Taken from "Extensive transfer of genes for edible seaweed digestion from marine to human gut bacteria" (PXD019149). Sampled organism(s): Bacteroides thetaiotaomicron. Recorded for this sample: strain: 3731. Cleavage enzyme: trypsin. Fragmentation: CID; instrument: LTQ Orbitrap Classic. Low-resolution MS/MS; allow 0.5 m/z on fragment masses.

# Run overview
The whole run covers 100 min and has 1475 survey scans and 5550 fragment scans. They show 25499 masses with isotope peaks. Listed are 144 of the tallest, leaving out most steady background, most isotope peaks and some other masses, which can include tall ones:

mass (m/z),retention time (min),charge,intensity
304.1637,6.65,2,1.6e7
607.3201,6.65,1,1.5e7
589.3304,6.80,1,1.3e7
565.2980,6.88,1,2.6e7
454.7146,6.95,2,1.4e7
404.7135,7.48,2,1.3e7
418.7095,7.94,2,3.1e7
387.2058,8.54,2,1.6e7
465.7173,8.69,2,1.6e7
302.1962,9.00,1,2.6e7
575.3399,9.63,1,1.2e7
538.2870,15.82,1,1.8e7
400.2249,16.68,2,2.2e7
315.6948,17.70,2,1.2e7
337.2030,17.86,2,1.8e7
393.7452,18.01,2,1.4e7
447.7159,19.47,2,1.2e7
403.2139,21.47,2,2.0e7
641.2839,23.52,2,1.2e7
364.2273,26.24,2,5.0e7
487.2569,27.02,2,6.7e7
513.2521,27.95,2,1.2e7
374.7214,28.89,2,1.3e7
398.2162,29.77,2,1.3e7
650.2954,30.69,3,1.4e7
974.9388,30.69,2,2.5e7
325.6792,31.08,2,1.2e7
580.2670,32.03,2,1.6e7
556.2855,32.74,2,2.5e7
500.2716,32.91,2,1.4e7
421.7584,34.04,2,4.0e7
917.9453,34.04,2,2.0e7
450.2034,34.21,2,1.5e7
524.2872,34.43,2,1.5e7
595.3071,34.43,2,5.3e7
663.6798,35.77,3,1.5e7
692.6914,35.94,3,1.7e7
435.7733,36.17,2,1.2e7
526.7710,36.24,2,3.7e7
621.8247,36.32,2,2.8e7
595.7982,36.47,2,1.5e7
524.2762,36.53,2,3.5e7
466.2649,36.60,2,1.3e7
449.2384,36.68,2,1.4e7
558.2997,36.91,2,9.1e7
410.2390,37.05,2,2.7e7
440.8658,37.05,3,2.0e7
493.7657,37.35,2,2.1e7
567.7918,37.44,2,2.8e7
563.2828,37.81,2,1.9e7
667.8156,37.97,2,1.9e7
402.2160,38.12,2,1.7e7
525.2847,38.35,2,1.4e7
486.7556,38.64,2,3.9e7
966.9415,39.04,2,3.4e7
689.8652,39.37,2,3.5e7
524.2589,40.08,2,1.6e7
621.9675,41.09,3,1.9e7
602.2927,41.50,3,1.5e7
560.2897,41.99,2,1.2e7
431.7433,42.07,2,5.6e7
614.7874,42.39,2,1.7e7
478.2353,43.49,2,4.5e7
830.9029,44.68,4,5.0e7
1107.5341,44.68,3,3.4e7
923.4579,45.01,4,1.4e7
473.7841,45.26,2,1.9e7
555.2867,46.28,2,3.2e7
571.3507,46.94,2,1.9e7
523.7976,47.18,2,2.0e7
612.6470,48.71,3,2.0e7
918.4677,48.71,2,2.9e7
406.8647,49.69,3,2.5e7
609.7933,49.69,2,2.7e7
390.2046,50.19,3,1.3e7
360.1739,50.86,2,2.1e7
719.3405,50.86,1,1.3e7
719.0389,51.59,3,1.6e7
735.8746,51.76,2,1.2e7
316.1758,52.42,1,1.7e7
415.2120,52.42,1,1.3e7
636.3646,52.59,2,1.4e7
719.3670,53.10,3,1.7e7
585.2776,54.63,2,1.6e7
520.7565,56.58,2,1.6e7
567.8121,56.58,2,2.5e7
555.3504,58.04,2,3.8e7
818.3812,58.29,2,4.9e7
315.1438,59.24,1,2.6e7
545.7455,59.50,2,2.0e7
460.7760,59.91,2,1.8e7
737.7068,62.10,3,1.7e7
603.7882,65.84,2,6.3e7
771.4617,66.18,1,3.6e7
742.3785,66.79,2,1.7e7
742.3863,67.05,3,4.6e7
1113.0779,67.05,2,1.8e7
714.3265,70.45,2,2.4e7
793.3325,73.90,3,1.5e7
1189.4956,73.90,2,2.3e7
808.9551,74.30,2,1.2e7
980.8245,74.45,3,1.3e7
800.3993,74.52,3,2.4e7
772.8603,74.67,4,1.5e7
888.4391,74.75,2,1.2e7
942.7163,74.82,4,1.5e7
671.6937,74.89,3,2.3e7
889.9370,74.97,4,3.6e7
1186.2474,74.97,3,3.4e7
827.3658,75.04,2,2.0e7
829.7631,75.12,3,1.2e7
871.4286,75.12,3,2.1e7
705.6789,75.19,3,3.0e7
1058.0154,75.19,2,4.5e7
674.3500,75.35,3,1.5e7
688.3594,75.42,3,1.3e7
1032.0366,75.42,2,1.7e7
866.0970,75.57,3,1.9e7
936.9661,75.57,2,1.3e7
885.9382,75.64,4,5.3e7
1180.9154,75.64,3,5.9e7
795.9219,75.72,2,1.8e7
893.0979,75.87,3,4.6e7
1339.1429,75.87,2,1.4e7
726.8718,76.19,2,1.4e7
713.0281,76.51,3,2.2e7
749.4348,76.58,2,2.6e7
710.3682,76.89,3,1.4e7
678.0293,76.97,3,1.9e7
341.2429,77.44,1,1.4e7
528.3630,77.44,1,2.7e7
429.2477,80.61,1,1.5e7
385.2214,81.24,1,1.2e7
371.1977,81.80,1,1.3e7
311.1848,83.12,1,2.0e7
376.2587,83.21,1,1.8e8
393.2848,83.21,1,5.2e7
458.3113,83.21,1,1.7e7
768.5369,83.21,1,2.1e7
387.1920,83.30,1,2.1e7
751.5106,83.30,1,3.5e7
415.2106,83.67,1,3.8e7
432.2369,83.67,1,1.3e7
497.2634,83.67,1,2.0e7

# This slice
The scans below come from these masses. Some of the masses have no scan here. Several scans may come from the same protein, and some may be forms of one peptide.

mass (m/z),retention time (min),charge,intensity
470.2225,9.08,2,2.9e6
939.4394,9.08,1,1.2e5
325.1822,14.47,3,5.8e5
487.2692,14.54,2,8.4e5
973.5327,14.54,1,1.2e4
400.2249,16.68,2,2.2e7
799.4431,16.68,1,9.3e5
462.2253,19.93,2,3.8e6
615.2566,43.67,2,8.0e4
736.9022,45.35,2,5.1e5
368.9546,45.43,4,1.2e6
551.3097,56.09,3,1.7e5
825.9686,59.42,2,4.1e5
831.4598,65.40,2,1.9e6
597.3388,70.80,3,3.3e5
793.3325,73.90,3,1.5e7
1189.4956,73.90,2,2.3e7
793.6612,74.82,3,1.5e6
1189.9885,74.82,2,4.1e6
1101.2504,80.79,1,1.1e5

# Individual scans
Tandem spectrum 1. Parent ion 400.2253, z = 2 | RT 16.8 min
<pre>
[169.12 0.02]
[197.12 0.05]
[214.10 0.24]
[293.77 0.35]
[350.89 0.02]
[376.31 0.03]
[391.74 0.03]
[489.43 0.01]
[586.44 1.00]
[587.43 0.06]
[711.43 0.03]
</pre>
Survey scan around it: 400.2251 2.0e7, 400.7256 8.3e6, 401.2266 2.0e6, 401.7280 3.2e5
Putative IDs:
  VNPISNR 0.99
From: Small ribosomal subunit protein uS3 (rpsC, Q8A482)
Annotation:
197.12  b2-NH3
214.10  b2
293.77  y5(2+)
376.31  y3
489.43  y4
586.44  y5
587.43  y5 iso1

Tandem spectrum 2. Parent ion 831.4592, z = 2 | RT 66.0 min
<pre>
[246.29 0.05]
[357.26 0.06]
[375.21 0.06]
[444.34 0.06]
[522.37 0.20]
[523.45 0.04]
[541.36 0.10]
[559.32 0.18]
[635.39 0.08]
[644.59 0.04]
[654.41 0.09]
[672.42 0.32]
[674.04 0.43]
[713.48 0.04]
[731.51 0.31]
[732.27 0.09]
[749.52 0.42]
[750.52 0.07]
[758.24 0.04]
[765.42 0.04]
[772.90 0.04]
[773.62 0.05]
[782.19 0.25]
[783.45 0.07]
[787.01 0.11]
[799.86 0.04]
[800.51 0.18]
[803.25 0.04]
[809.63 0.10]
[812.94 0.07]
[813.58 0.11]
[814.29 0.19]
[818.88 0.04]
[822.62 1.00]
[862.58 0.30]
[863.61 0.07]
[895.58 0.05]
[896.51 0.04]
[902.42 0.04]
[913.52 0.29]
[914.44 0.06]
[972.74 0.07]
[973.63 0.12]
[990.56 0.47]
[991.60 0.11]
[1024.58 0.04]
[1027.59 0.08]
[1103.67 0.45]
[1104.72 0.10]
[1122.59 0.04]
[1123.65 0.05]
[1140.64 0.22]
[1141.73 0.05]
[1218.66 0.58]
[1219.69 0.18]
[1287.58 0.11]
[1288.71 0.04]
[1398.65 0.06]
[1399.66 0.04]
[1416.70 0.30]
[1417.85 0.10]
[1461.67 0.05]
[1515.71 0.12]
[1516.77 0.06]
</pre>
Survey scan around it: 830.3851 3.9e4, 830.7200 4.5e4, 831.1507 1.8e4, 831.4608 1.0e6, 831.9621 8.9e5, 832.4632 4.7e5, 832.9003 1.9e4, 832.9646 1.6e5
Putative IDs:
  VTDKDIQINIFEVK 0.99
From: Small ribosomal subunit protein uS3 (rpsC, Q8A482)
Annotation:
246.29  y2
357.26  y3-H2O
375.21  y3
444.34  b4
522.37  y4
523.45  y4 iso1
541.36  b5-H2O
559.32  b5
635.39  y5
654.41  b6-H2O
672.42  b6
674.04  y11(2+)
731.51  y12(2+)
749.52  y6
750.52  y6 iso1
782.19  y13(2+)
783.45  b7-NH3
800.51  b7
822.62  prec-H2O(2+)
862.58  y7
863.61  y7 iso1
895.58  b8-H2O
913.52  b8
914.44  b8 iso1
972.74  y8-H2O
973.63  y8-NH3
990.56  y8
991.60  y8 iso1
1027.59  b9
1103.67  y9
1104.72  y9 iso1
1122.59  b10-H2O
1123.65  b10-NH3
1140.64  b10
1141.73  b10 iso1
1218.66  y10
1219.69  y10 iso1
1287.58  b11
1288.71  b11 iso1
1398.65  b12-H2O
1416.70  b12
1417.85  b12 iso1
1461.67  y12
1515.71  b13
1516.77  b13 iso1

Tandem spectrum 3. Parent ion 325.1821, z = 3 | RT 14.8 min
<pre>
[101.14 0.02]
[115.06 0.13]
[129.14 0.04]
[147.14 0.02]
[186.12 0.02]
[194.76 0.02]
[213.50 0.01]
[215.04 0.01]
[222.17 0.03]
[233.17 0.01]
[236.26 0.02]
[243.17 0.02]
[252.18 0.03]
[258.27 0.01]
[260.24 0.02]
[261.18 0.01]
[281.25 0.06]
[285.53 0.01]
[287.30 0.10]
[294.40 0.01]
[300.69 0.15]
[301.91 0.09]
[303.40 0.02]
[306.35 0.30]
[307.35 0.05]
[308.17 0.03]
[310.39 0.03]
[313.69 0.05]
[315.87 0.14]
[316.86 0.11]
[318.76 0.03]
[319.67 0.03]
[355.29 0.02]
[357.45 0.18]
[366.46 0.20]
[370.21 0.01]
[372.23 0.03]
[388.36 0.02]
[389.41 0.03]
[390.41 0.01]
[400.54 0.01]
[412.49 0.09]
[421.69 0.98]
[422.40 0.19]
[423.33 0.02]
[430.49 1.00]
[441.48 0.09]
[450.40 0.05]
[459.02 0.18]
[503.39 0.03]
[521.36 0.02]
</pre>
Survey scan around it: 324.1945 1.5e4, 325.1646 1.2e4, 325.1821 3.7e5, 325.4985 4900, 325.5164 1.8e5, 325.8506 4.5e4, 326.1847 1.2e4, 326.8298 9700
Putative IDs:
  GGQEVDKLK 0.99
From: Small ribosomal subunit protein uS3 (rpsC, Q8A482)
Annotation:
115.06  b2
129.14  y1-H2O
252.18  y4(2+)
260.24  y2
287.30  y7(3+)
306.35  y8(3+)
357.45  y6-H2O(2+) or b7(2+)
366.46  y6(2+)
372.23  b4
430.49  y7(2+)
459.02  y8(2+)
503.39  y4

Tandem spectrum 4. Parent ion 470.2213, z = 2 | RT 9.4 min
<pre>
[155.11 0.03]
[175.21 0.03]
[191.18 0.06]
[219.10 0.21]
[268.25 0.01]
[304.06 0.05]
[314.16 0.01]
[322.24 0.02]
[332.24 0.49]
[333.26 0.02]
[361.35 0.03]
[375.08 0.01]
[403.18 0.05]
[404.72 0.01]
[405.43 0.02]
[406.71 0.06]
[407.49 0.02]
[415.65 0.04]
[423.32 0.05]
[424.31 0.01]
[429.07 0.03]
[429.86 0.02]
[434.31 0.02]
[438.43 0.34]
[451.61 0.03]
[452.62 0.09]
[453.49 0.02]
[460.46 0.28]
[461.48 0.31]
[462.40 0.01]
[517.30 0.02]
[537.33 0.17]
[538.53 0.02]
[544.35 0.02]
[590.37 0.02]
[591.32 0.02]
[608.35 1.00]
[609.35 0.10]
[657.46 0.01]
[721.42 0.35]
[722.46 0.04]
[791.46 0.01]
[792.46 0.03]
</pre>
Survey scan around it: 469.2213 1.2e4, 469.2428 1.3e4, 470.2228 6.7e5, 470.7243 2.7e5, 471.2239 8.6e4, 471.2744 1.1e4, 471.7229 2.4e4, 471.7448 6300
Putative IDs:
  M[Oxidation]AIANTM[Oxidation]R 0.99
From: Small ribosomal subunit protein uS3 (rpsC, Q8A482)
Annotation:
175.21  y1
191.18  a2
219.10  b2
322.24  y2
332.24  b3
361.35  y6(2+)
403.18  b4
423.32  y3
424.31  y3 iso1
461.48  prec-H2O(2+)
517.30  b5
537.33  y4
591.32  y5-NH3
608.35  y5
609.35  y5 iso1
721.42  y6
722.46  y6 iso1
792.46  y7

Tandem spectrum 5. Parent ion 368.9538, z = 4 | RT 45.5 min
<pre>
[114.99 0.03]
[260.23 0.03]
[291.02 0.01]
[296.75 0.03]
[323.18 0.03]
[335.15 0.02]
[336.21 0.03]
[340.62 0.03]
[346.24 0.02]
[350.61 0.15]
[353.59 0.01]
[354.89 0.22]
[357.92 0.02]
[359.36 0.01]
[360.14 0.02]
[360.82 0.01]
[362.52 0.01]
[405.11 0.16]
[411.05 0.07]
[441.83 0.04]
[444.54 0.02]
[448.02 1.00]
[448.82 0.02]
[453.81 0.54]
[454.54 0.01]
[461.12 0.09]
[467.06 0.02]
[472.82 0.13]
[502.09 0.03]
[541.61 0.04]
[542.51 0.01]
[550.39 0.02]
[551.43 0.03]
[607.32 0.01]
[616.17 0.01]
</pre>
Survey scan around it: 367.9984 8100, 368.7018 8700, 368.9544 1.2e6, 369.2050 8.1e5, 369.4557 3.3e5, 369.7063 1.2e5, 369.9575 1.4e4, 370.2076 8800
Against scan 3, this peptide measures about 499.26 Da heavier. Shared peaks include that scan's b2 and y2. Moved by the same mass, divided by the ion's charge: scan 3's y4(2+) to 502.09 (y8(2+) here), y7(3+) to 453.81 (y11(3+) here), y8(3+) to 472.82 (y12(3+) here).
Putative IDs:
  GGQEVDKLKEELK 0.99
From: Small ribosomal subunit protein uS3 (rpsC, Q8A482)
Annotation:
114.99  b2
260.23  y2
357.92  b7(2+)
444.54  y7(2+)
453.81  y11(3+)
472.82  y12(3+)
502.09  y8(2+)
551.43  y9(2+)

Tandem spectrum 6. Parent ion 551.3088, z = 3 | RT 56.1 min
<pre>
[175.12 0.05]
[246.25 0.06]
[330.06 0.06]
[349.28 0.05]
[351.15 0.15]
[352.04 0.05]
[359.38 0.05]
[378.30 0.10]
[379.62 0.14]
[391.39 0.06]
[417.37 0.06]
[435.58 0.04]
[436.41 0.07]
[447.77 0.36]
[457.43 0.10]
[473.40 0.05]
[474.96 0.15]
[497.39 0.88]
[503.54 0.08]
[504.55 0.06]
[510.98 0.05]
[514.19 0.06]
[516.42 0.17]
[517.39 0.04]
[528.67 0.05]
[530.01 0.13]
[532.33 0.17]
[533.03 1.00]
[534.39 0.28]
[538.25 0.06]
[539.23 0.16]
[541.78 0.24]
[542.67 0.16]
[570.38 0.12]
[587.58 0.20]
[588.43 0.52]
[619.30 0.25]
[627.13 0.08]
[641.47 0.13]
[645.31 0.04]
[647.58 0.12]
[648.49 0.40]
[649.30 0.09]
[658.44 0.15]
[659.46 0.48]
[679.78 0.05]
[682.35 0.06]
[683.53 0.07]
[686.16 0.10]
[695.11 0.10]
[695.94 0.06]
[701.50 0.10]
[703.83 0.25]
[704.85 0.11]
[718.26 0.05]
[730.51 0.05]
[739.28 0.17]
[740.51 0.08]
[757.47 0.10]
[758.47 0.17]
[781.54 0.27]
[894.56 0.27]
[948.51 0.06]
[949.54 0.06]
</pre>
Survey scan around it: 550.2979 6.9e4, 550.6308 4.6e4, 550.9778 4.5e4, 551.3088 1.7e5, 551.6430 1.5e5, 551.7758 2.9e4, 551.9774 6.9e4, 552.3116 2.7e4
Putative IDs:
  RPELDAVIVAN[Deamidated]NIAR 0.60
  RPELDAVIVANN[Deamidated]IAR 0.40
Same sequence; the site is what is uncertain.
From: Small ribosomal subunit protein uS3 (rpsC, Q8A482)
Annotation for the leading candidate:
175.12  y1
246.25  y2
359.38  y3
391.39  b7(2+)
436.41  y8(2+)
447.77  b8(2+)
473.40  y4
497.39  b9(2+)
533.03  b10(2+)
588.43  y5
641.47  y6-H2O
647.58  b12(2+)
659.46  y6
682.35  b6
695.11  b13-H2O(2+)
703.83  b13(2+)
730.51  b14-H2O(2+)
758.47  y7
781.54  b7
894.56  b8

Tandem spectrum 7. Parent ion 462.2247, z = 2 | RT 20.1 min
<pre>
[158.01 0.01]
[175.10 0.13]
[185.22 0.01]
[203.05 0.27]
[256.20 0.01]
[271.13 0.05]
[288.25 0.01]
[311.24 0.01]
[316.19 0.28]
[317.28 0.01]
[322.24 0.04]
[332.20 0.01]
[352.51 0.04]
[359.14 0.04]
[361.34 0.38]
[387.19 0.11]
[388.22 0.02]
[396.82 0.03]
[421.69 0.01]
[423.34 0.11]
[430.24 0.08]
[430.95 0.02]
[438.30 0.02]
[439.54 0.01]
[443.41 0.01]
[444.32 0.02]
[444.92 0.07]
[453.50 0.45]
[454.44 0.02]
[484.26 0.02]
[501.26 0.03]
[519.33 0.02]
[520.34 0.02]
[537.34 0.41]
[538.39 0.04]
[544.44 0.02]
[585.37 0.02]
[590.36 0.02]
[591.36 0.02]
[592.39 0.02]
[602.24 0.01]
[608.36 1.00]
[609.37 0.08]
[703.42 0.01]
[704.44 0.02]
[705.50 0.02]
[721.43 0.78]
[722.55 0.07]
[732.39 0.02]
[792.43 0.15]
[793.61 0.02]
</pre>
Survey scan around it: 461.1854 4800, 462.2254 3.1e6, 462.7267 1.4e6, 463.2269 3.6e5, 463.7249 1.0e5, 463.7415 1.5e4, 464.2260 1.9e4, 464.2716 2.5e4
Compared with scan 4, the neutral mass is about 15.99 Da lighter. Recurring here: scan 4's y2, y3, y4, y5, y6, y6(2+) and y7. Moved by the same mass: that scan's b2 to 203.05, b3 to 316.19, b4 to 387.19, b5 to 501.26.
Putative IDs:
  MAIANTM[Oxidation]R 0.99
From: Small ribosomal subunit protein uS3 (rpsC, Q8A482)
Annotation:
175.10  y1 or a2
203.05  b2
316.19  b3
322.24  y2
359.14  a4
361.34  y6(2+)
387.19  b4
388.22  b4 iso1
396.82  y7(2+)
423.34  y3
453.50  prec-H2O(2+)
501.26  b5
537.34  y4
538.39  y4 iso1
585.37  b6-NH3
590.36  y5-H2O
591.36  y5-NH3
608.36  y5
609.37  y5 iso1
721.43  y6
722.55  y6 iso1
792.43  y7
793.61  y7 iso1

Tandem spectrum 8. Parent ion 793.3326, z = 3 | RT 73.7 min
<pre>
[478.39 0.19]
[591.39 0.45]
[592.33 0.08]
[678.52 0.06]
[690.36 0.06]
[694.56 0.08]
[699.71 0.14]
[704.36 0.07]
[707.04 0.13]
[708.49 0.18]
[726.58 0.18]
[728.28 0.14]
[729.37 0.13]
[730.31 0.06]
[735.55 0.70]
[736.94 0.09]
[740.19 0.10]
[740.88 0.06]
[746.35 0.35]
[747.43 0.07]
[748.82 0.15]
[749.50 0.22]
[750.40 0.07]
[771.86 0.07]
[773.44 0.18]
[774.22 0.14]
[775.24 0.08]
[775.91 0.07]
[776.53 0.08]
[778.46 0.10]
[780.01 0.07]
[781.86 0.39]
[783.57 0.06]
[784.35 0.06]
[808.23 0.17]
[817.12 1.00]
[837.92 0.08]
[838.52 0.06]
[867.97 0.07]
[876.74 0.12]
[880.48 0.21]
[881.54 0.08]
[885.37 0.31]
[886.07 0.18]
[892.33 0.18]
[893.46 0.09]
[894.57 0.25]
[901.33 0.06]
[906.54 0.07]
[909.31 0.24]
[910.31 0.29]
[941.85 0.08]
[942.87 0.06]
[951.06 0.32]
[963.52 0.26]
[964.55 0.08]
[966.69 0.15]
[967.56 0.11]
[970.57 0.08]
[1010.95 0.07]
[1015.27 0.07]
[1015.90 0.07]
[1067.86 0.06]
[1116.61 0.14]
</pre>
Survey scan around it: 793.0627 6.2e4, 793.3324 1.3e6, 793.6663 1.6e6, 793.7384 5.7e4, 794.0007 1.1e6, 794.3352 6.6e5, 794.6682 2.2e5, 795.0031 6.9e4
Putative IDs:
  GWDSNWYGGNDYGDSLLEDSK 0.99
From: Small ribosomal subunit protein uS3 (rpsC, Q8A482)
Annotation:
478.39  y4
591.39  y5
592.33  y5 iso1
678.52  y12(2+)
704.36  y6
707.04  y13(2+)
708.49  b12(2+)
735.55  y14(2+)
736.94  b13(2+)
746.35  b6
747.43  b6 iso1
773.44  y7-H2O
817.12  y15(2+)
837.92  b15(2+)
885.37  b16-H2O(2+)
892.33  b7-NH3
893.46  b7-NH3 iso1
894.57  b16(2+)
906.54  y8
909.31  b7
910.31  y16(2+)
951.06  b17(2+)
963.52  y9
964.55  y9 iso1
1116.61  b20(2+)

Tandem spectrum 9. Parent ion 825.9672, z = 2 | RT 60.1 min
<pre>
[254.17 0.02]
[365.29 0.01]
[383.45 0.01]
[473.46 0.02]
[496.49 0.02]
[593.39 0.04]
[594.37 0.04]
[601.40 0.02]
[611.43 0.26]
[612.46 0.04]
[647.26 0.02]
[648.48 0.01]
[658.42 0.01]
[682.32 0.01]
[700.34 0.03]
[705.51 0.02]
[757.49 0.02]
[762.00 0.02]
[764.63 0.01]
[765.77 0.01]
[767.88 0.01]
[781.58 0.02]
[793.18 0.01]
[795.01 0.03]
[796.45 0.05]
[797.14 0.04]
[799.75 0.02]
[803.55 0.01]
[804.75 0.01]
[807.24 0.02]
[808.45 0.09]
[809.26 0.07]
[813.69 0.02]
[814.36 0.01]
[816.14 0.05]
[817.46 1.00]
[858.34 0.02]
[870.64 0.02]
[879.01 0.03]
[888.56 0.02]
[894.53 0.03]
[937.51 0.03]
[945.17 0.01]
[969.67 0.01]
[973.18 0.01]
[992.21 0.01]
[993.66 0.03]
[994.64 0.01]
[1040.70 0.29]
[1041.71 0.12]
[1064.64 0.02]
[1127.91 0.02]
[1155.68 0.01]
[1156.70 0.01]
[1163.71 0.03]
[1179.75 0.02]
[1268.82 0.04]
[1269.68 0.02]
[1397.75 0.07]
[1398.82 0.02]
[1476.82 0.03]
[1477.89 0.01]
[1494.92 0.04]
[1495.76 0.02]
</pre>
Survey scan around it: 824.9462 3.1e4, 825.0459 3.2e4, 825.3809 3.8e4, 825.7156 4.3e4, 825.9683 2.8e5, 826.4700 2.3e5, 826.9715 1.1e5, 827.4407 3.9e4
Putative IDs:
  RPELDAVIVANNIAR 0.99
From: Small ribosomal subunit protein uS3 (rpsC, Q8A482)
Annotation:
473.46  y4
593.39  b5-H2O
594.37  b5-NH3
611.43  b5
612.46  b5 iso1
658.42  y6
757.49  y7
781.58  b7
817.46  prec-H2O(2+)
870.64  y8
894.53  b8
993.66  b9
994.64  b9 iso1
1040.70  y10
1041.71  y10 iso1
1064.64  b10
1268.82  y12
1269.68  y12 iso1
1397.75  y13
1398.82  y13 iso1
1494.92  y14
1495.76  y14 iso1

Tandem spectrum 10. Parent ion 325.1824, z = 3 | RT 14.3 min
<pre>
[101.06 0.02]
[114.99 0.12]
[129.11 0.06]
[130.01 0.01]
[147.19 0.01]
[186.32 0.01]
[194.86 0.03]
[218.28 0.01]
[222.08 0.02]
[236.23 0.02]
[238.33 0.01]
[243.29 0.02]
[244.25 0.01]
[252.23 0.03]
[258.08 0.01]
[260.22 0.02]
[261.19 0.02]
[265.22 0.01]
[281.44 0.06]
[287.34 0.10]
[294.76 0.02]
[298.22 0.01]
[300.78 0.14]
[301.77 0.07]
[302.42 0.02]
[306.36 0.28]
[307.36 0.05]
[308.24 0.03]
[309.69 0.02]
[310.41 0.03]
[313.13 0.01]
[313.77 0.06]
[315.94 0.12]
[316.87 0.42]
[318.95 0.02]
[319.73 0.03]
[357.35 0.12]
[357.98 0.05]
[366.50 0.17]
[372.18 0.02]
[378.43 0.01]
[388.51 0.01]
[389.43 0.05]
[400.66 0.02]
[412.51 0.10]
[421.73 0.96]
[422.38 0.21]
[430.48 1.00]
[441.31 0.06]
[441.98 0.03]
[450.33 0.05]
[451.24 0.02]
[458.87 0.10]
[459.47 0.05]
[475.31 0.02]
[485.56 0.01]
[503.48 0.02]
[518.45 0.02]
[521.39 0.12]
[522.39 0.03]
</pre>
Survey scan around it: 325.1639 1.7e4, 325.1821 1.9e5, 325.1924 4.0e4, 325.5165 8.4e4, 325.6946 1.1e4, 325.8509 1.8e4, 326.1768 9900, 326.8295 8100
Same precursor as scan 3. Recurring here: scan 3's b2, b4, y4(2+), y6(2+), y7(2+), y7(3+), y8(2+) and y8(3+).
Putative IDs:
  GGQEVDKLK 0.99
From: Small ribosomal subunit protein uS3 (rpsC, Q8A482)
Annotation:
114.99  b2
252.23  y4(2+)
287.34  y7(3+)
306.36  y8(3+)
357.35  y6-H2O(2+) or b7(2+)
366.50  y6(2+)
372.18  b4
430.48  y7(2+)
458.87  y8(2+)

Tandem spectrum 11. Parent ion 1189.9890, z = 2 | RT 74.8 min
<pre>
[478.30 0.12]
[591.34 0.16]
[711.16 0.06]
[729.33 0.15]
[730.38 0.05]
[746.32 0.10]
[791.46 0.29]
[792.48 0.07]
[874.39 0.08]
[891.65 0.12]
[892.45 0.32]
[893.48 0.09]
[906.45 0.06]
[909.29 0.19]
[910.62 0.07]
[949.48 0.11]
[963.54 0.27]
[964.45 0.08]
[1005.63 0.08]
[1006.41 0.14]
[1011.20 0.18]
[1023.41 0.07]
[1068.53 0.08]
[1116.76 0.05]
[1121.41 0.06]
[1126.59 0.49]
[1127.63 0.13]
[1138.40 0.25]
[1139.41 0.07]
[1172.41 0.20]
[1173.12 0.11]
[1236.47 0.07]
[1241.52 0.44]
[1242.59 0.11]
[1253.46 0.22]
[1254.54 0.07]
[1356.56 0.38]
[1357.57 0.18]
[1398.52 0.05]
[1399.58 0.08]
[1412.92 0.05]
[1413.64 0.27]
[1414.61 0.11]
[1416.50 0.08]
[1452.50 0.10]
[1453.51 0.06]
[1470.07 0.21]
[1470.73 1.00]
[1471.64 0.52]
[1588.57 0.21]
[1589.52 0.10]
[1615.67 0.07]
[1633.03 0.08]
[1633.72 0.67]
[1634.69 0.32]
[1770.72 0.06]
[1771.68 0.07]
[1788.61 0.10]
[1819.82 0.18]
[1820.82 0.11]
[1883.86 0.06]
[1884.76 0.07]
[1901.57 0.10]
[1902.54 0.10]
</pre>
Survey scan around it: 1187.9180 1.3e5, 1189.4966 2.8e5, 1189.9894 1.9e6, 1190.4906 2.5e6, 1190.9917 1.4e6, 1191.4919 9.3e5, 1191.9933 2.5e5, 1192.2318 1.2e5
Relative to scan 8, this peptide measures about 0.99 Da heavier. The peaks in common include that scan's b6, b7, y4, y5, y8, y9 and y16(2+).
Putative IDs:
  GWDSNWYGGN[Deamidated]DYGDSLLEDSK 0.99
From: Small ribosomal subunit protein uS3 (rpsC, Q8A482)
Annotation:
478.30  y4
591.34  y5
729.33  b6-NH3
730.38  b6-NH3 iso1
746.32  b6
791.46  y7
792.48  y7 iso1
892.45  b7-NH3
893.48  b7-NH3 iso1
906.45  y8
909.29  b7
910.62  y16(2+)
949.48  b8-NH3
963.54  y9
964.45  y9 iso1
1006.41  b9-NH3
1011.20  y18(2+)
1023.41  b9
1068.53  y19(2+)
1121.41  b10-NH3
1126.59  y10
1127.63  y10 iso1
1138.40  b10
1139.41  b10 iso1
1236.47  b11-NH3
1241.52  y11
1242.59  y11 iso1
1253.46  b11
1254.54  b11 iso1
1356.56  y12
1357.57  y12 iso1
1398.52  b12-H2O
1399.58  b12-NH3
1413.64  y13
1414.61  y13 iso1
1416.50  b12
1470.73  y14
1471.64  y14 iso1
1588.57  b14
1589.52  b14 iso1
1615.67  y15-H2O
1633.72  y15
1634.69  y15 iso1
1770.72  b16-H2O
1788.61  b16
1819.82  y16
1820.82  y16 iso1
1883.86  b17-H2O

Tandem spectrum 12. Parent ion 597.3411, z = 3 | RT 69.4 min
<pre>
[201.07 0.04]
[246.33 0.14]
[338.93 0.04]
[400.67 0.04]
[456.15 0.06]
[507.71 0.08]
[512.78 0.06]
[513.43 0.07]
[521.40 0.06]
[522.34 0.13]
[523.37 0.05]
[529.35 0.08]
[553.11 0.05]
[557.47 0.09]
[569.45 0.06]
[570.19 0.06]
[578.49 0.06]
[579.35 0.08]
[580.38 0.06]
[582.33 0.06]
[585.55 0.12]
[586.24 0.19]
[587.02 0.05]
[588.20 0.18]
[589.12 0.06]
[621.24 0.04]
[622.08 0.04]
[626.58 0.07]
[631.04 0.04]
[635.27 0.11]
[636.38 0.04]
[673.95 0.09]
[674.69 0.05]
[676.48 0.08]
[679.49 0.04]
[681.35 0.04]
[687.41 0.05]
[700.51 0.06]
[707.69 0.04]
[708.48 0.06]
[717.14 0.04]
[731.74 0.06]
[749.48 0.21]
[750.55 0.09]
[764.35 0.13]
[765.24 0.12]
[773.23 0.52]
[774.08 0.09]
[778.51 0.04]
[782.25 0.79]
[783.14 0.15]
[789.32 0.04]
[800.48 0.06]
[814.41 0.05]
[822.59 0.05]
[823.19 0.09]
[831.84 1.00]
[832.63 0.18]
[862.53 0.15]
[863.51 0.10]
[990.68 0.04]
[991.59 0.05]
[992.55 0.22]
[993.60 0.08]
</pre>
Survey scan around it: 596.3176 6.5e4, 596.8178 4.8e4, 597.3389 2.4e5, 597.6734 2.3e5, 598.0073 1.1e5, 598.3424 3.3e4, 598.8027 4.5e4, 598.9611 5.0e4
Relative to scan 2, the neutral mass is about 128.10 Da heavier. Recurring here: that scan's y2, y4, y6, y7, y8, y11(2+) and y13(2+). Shifted by that mass: that scan's b5 to 687.41 (b6 here), b6 to 800.48 (b7 here).
Putative IDs:
  KVTDKDIQINIFEVK 0.99
From: Small ribosomal subunit protein uS3 (rpsC, Q8A482)
Annotation:
246.33  y2
521.40  b9(2+)
522.34  y4
523.37  y4 iso1
578.49  b10(2+)
635.27  y5 or b11(2+)
673.95  y11(2+)
687.41  b6
708.48  b12(2+)
749.48  y6
750.55  y6 iso1
773.23  b13(2+)
782.25  y13(2+)
800.48  b7
831.84  y14(2+)
862.53  y7
863.51  y7 iso1
990.68  y8

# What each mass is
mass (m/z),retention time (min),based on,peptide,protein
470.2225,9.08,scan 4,M[Oxidation]AIANTM[Oxidation]R,rpsC
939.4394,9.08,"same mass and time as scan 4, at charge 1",M[Oxidation]AIANTM[Oxidation]R,rpsC
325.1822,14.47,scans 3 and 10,GGQEVDKLK,rpsC
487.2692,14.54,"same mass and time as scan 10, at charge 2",GGQEVDKLK,rpsC
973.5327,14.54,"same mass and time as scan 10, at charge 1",GGQEVDKLK,rpsC
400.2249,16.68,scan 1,VNPISNR,rpsC
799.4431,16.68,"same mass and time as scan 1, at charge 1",VNPISNR,rpsC
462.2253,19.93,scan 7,MAIANTM[Oxidation]R,rpsC
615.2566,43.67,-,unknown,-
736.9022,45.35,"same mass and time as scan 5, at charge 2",GGQEVDKLKEELK,rpsC
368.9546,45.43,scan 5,GGQEVDKLKEELK,rpsC
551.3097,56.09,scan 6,RPELDAVIVAN[Deamidated]NIAR (site uncertain),rpsC
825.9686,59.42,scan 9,RPELDAVIVANNIAR,rpsC
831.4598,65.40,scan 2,VTDKDIQINIFEVK,rpsC
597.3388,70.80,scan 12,KVTDKDIQINIFEVK,rpsC
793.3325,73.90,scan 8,GWDSNWYGGNDYGDSLLEDSK,rpsC
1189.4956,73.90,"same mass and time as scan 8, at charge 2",GWDSNWYGGNDYGDSLLEDSK,rpsC
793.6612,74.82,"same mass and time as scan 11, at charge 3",GWDSNWYGGN[Deamidated]DYGDSLLEDSK,rpsC
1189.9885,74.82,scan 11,GWDSNWYGGN[Deamidated]DYGDSLLEDSK,rpsC
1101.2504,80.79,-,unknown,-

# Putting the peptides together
- Scans 1, 2, 3, 4, 5, 6, 7, 8, 9, 10, 11 and 12: 8 peptides of Small ribosomal subunit protein uS3 (rpsC, Q8A482). These scans cover residues 5-11, 17-37, 79-121 and 135-142 of its 243 residues.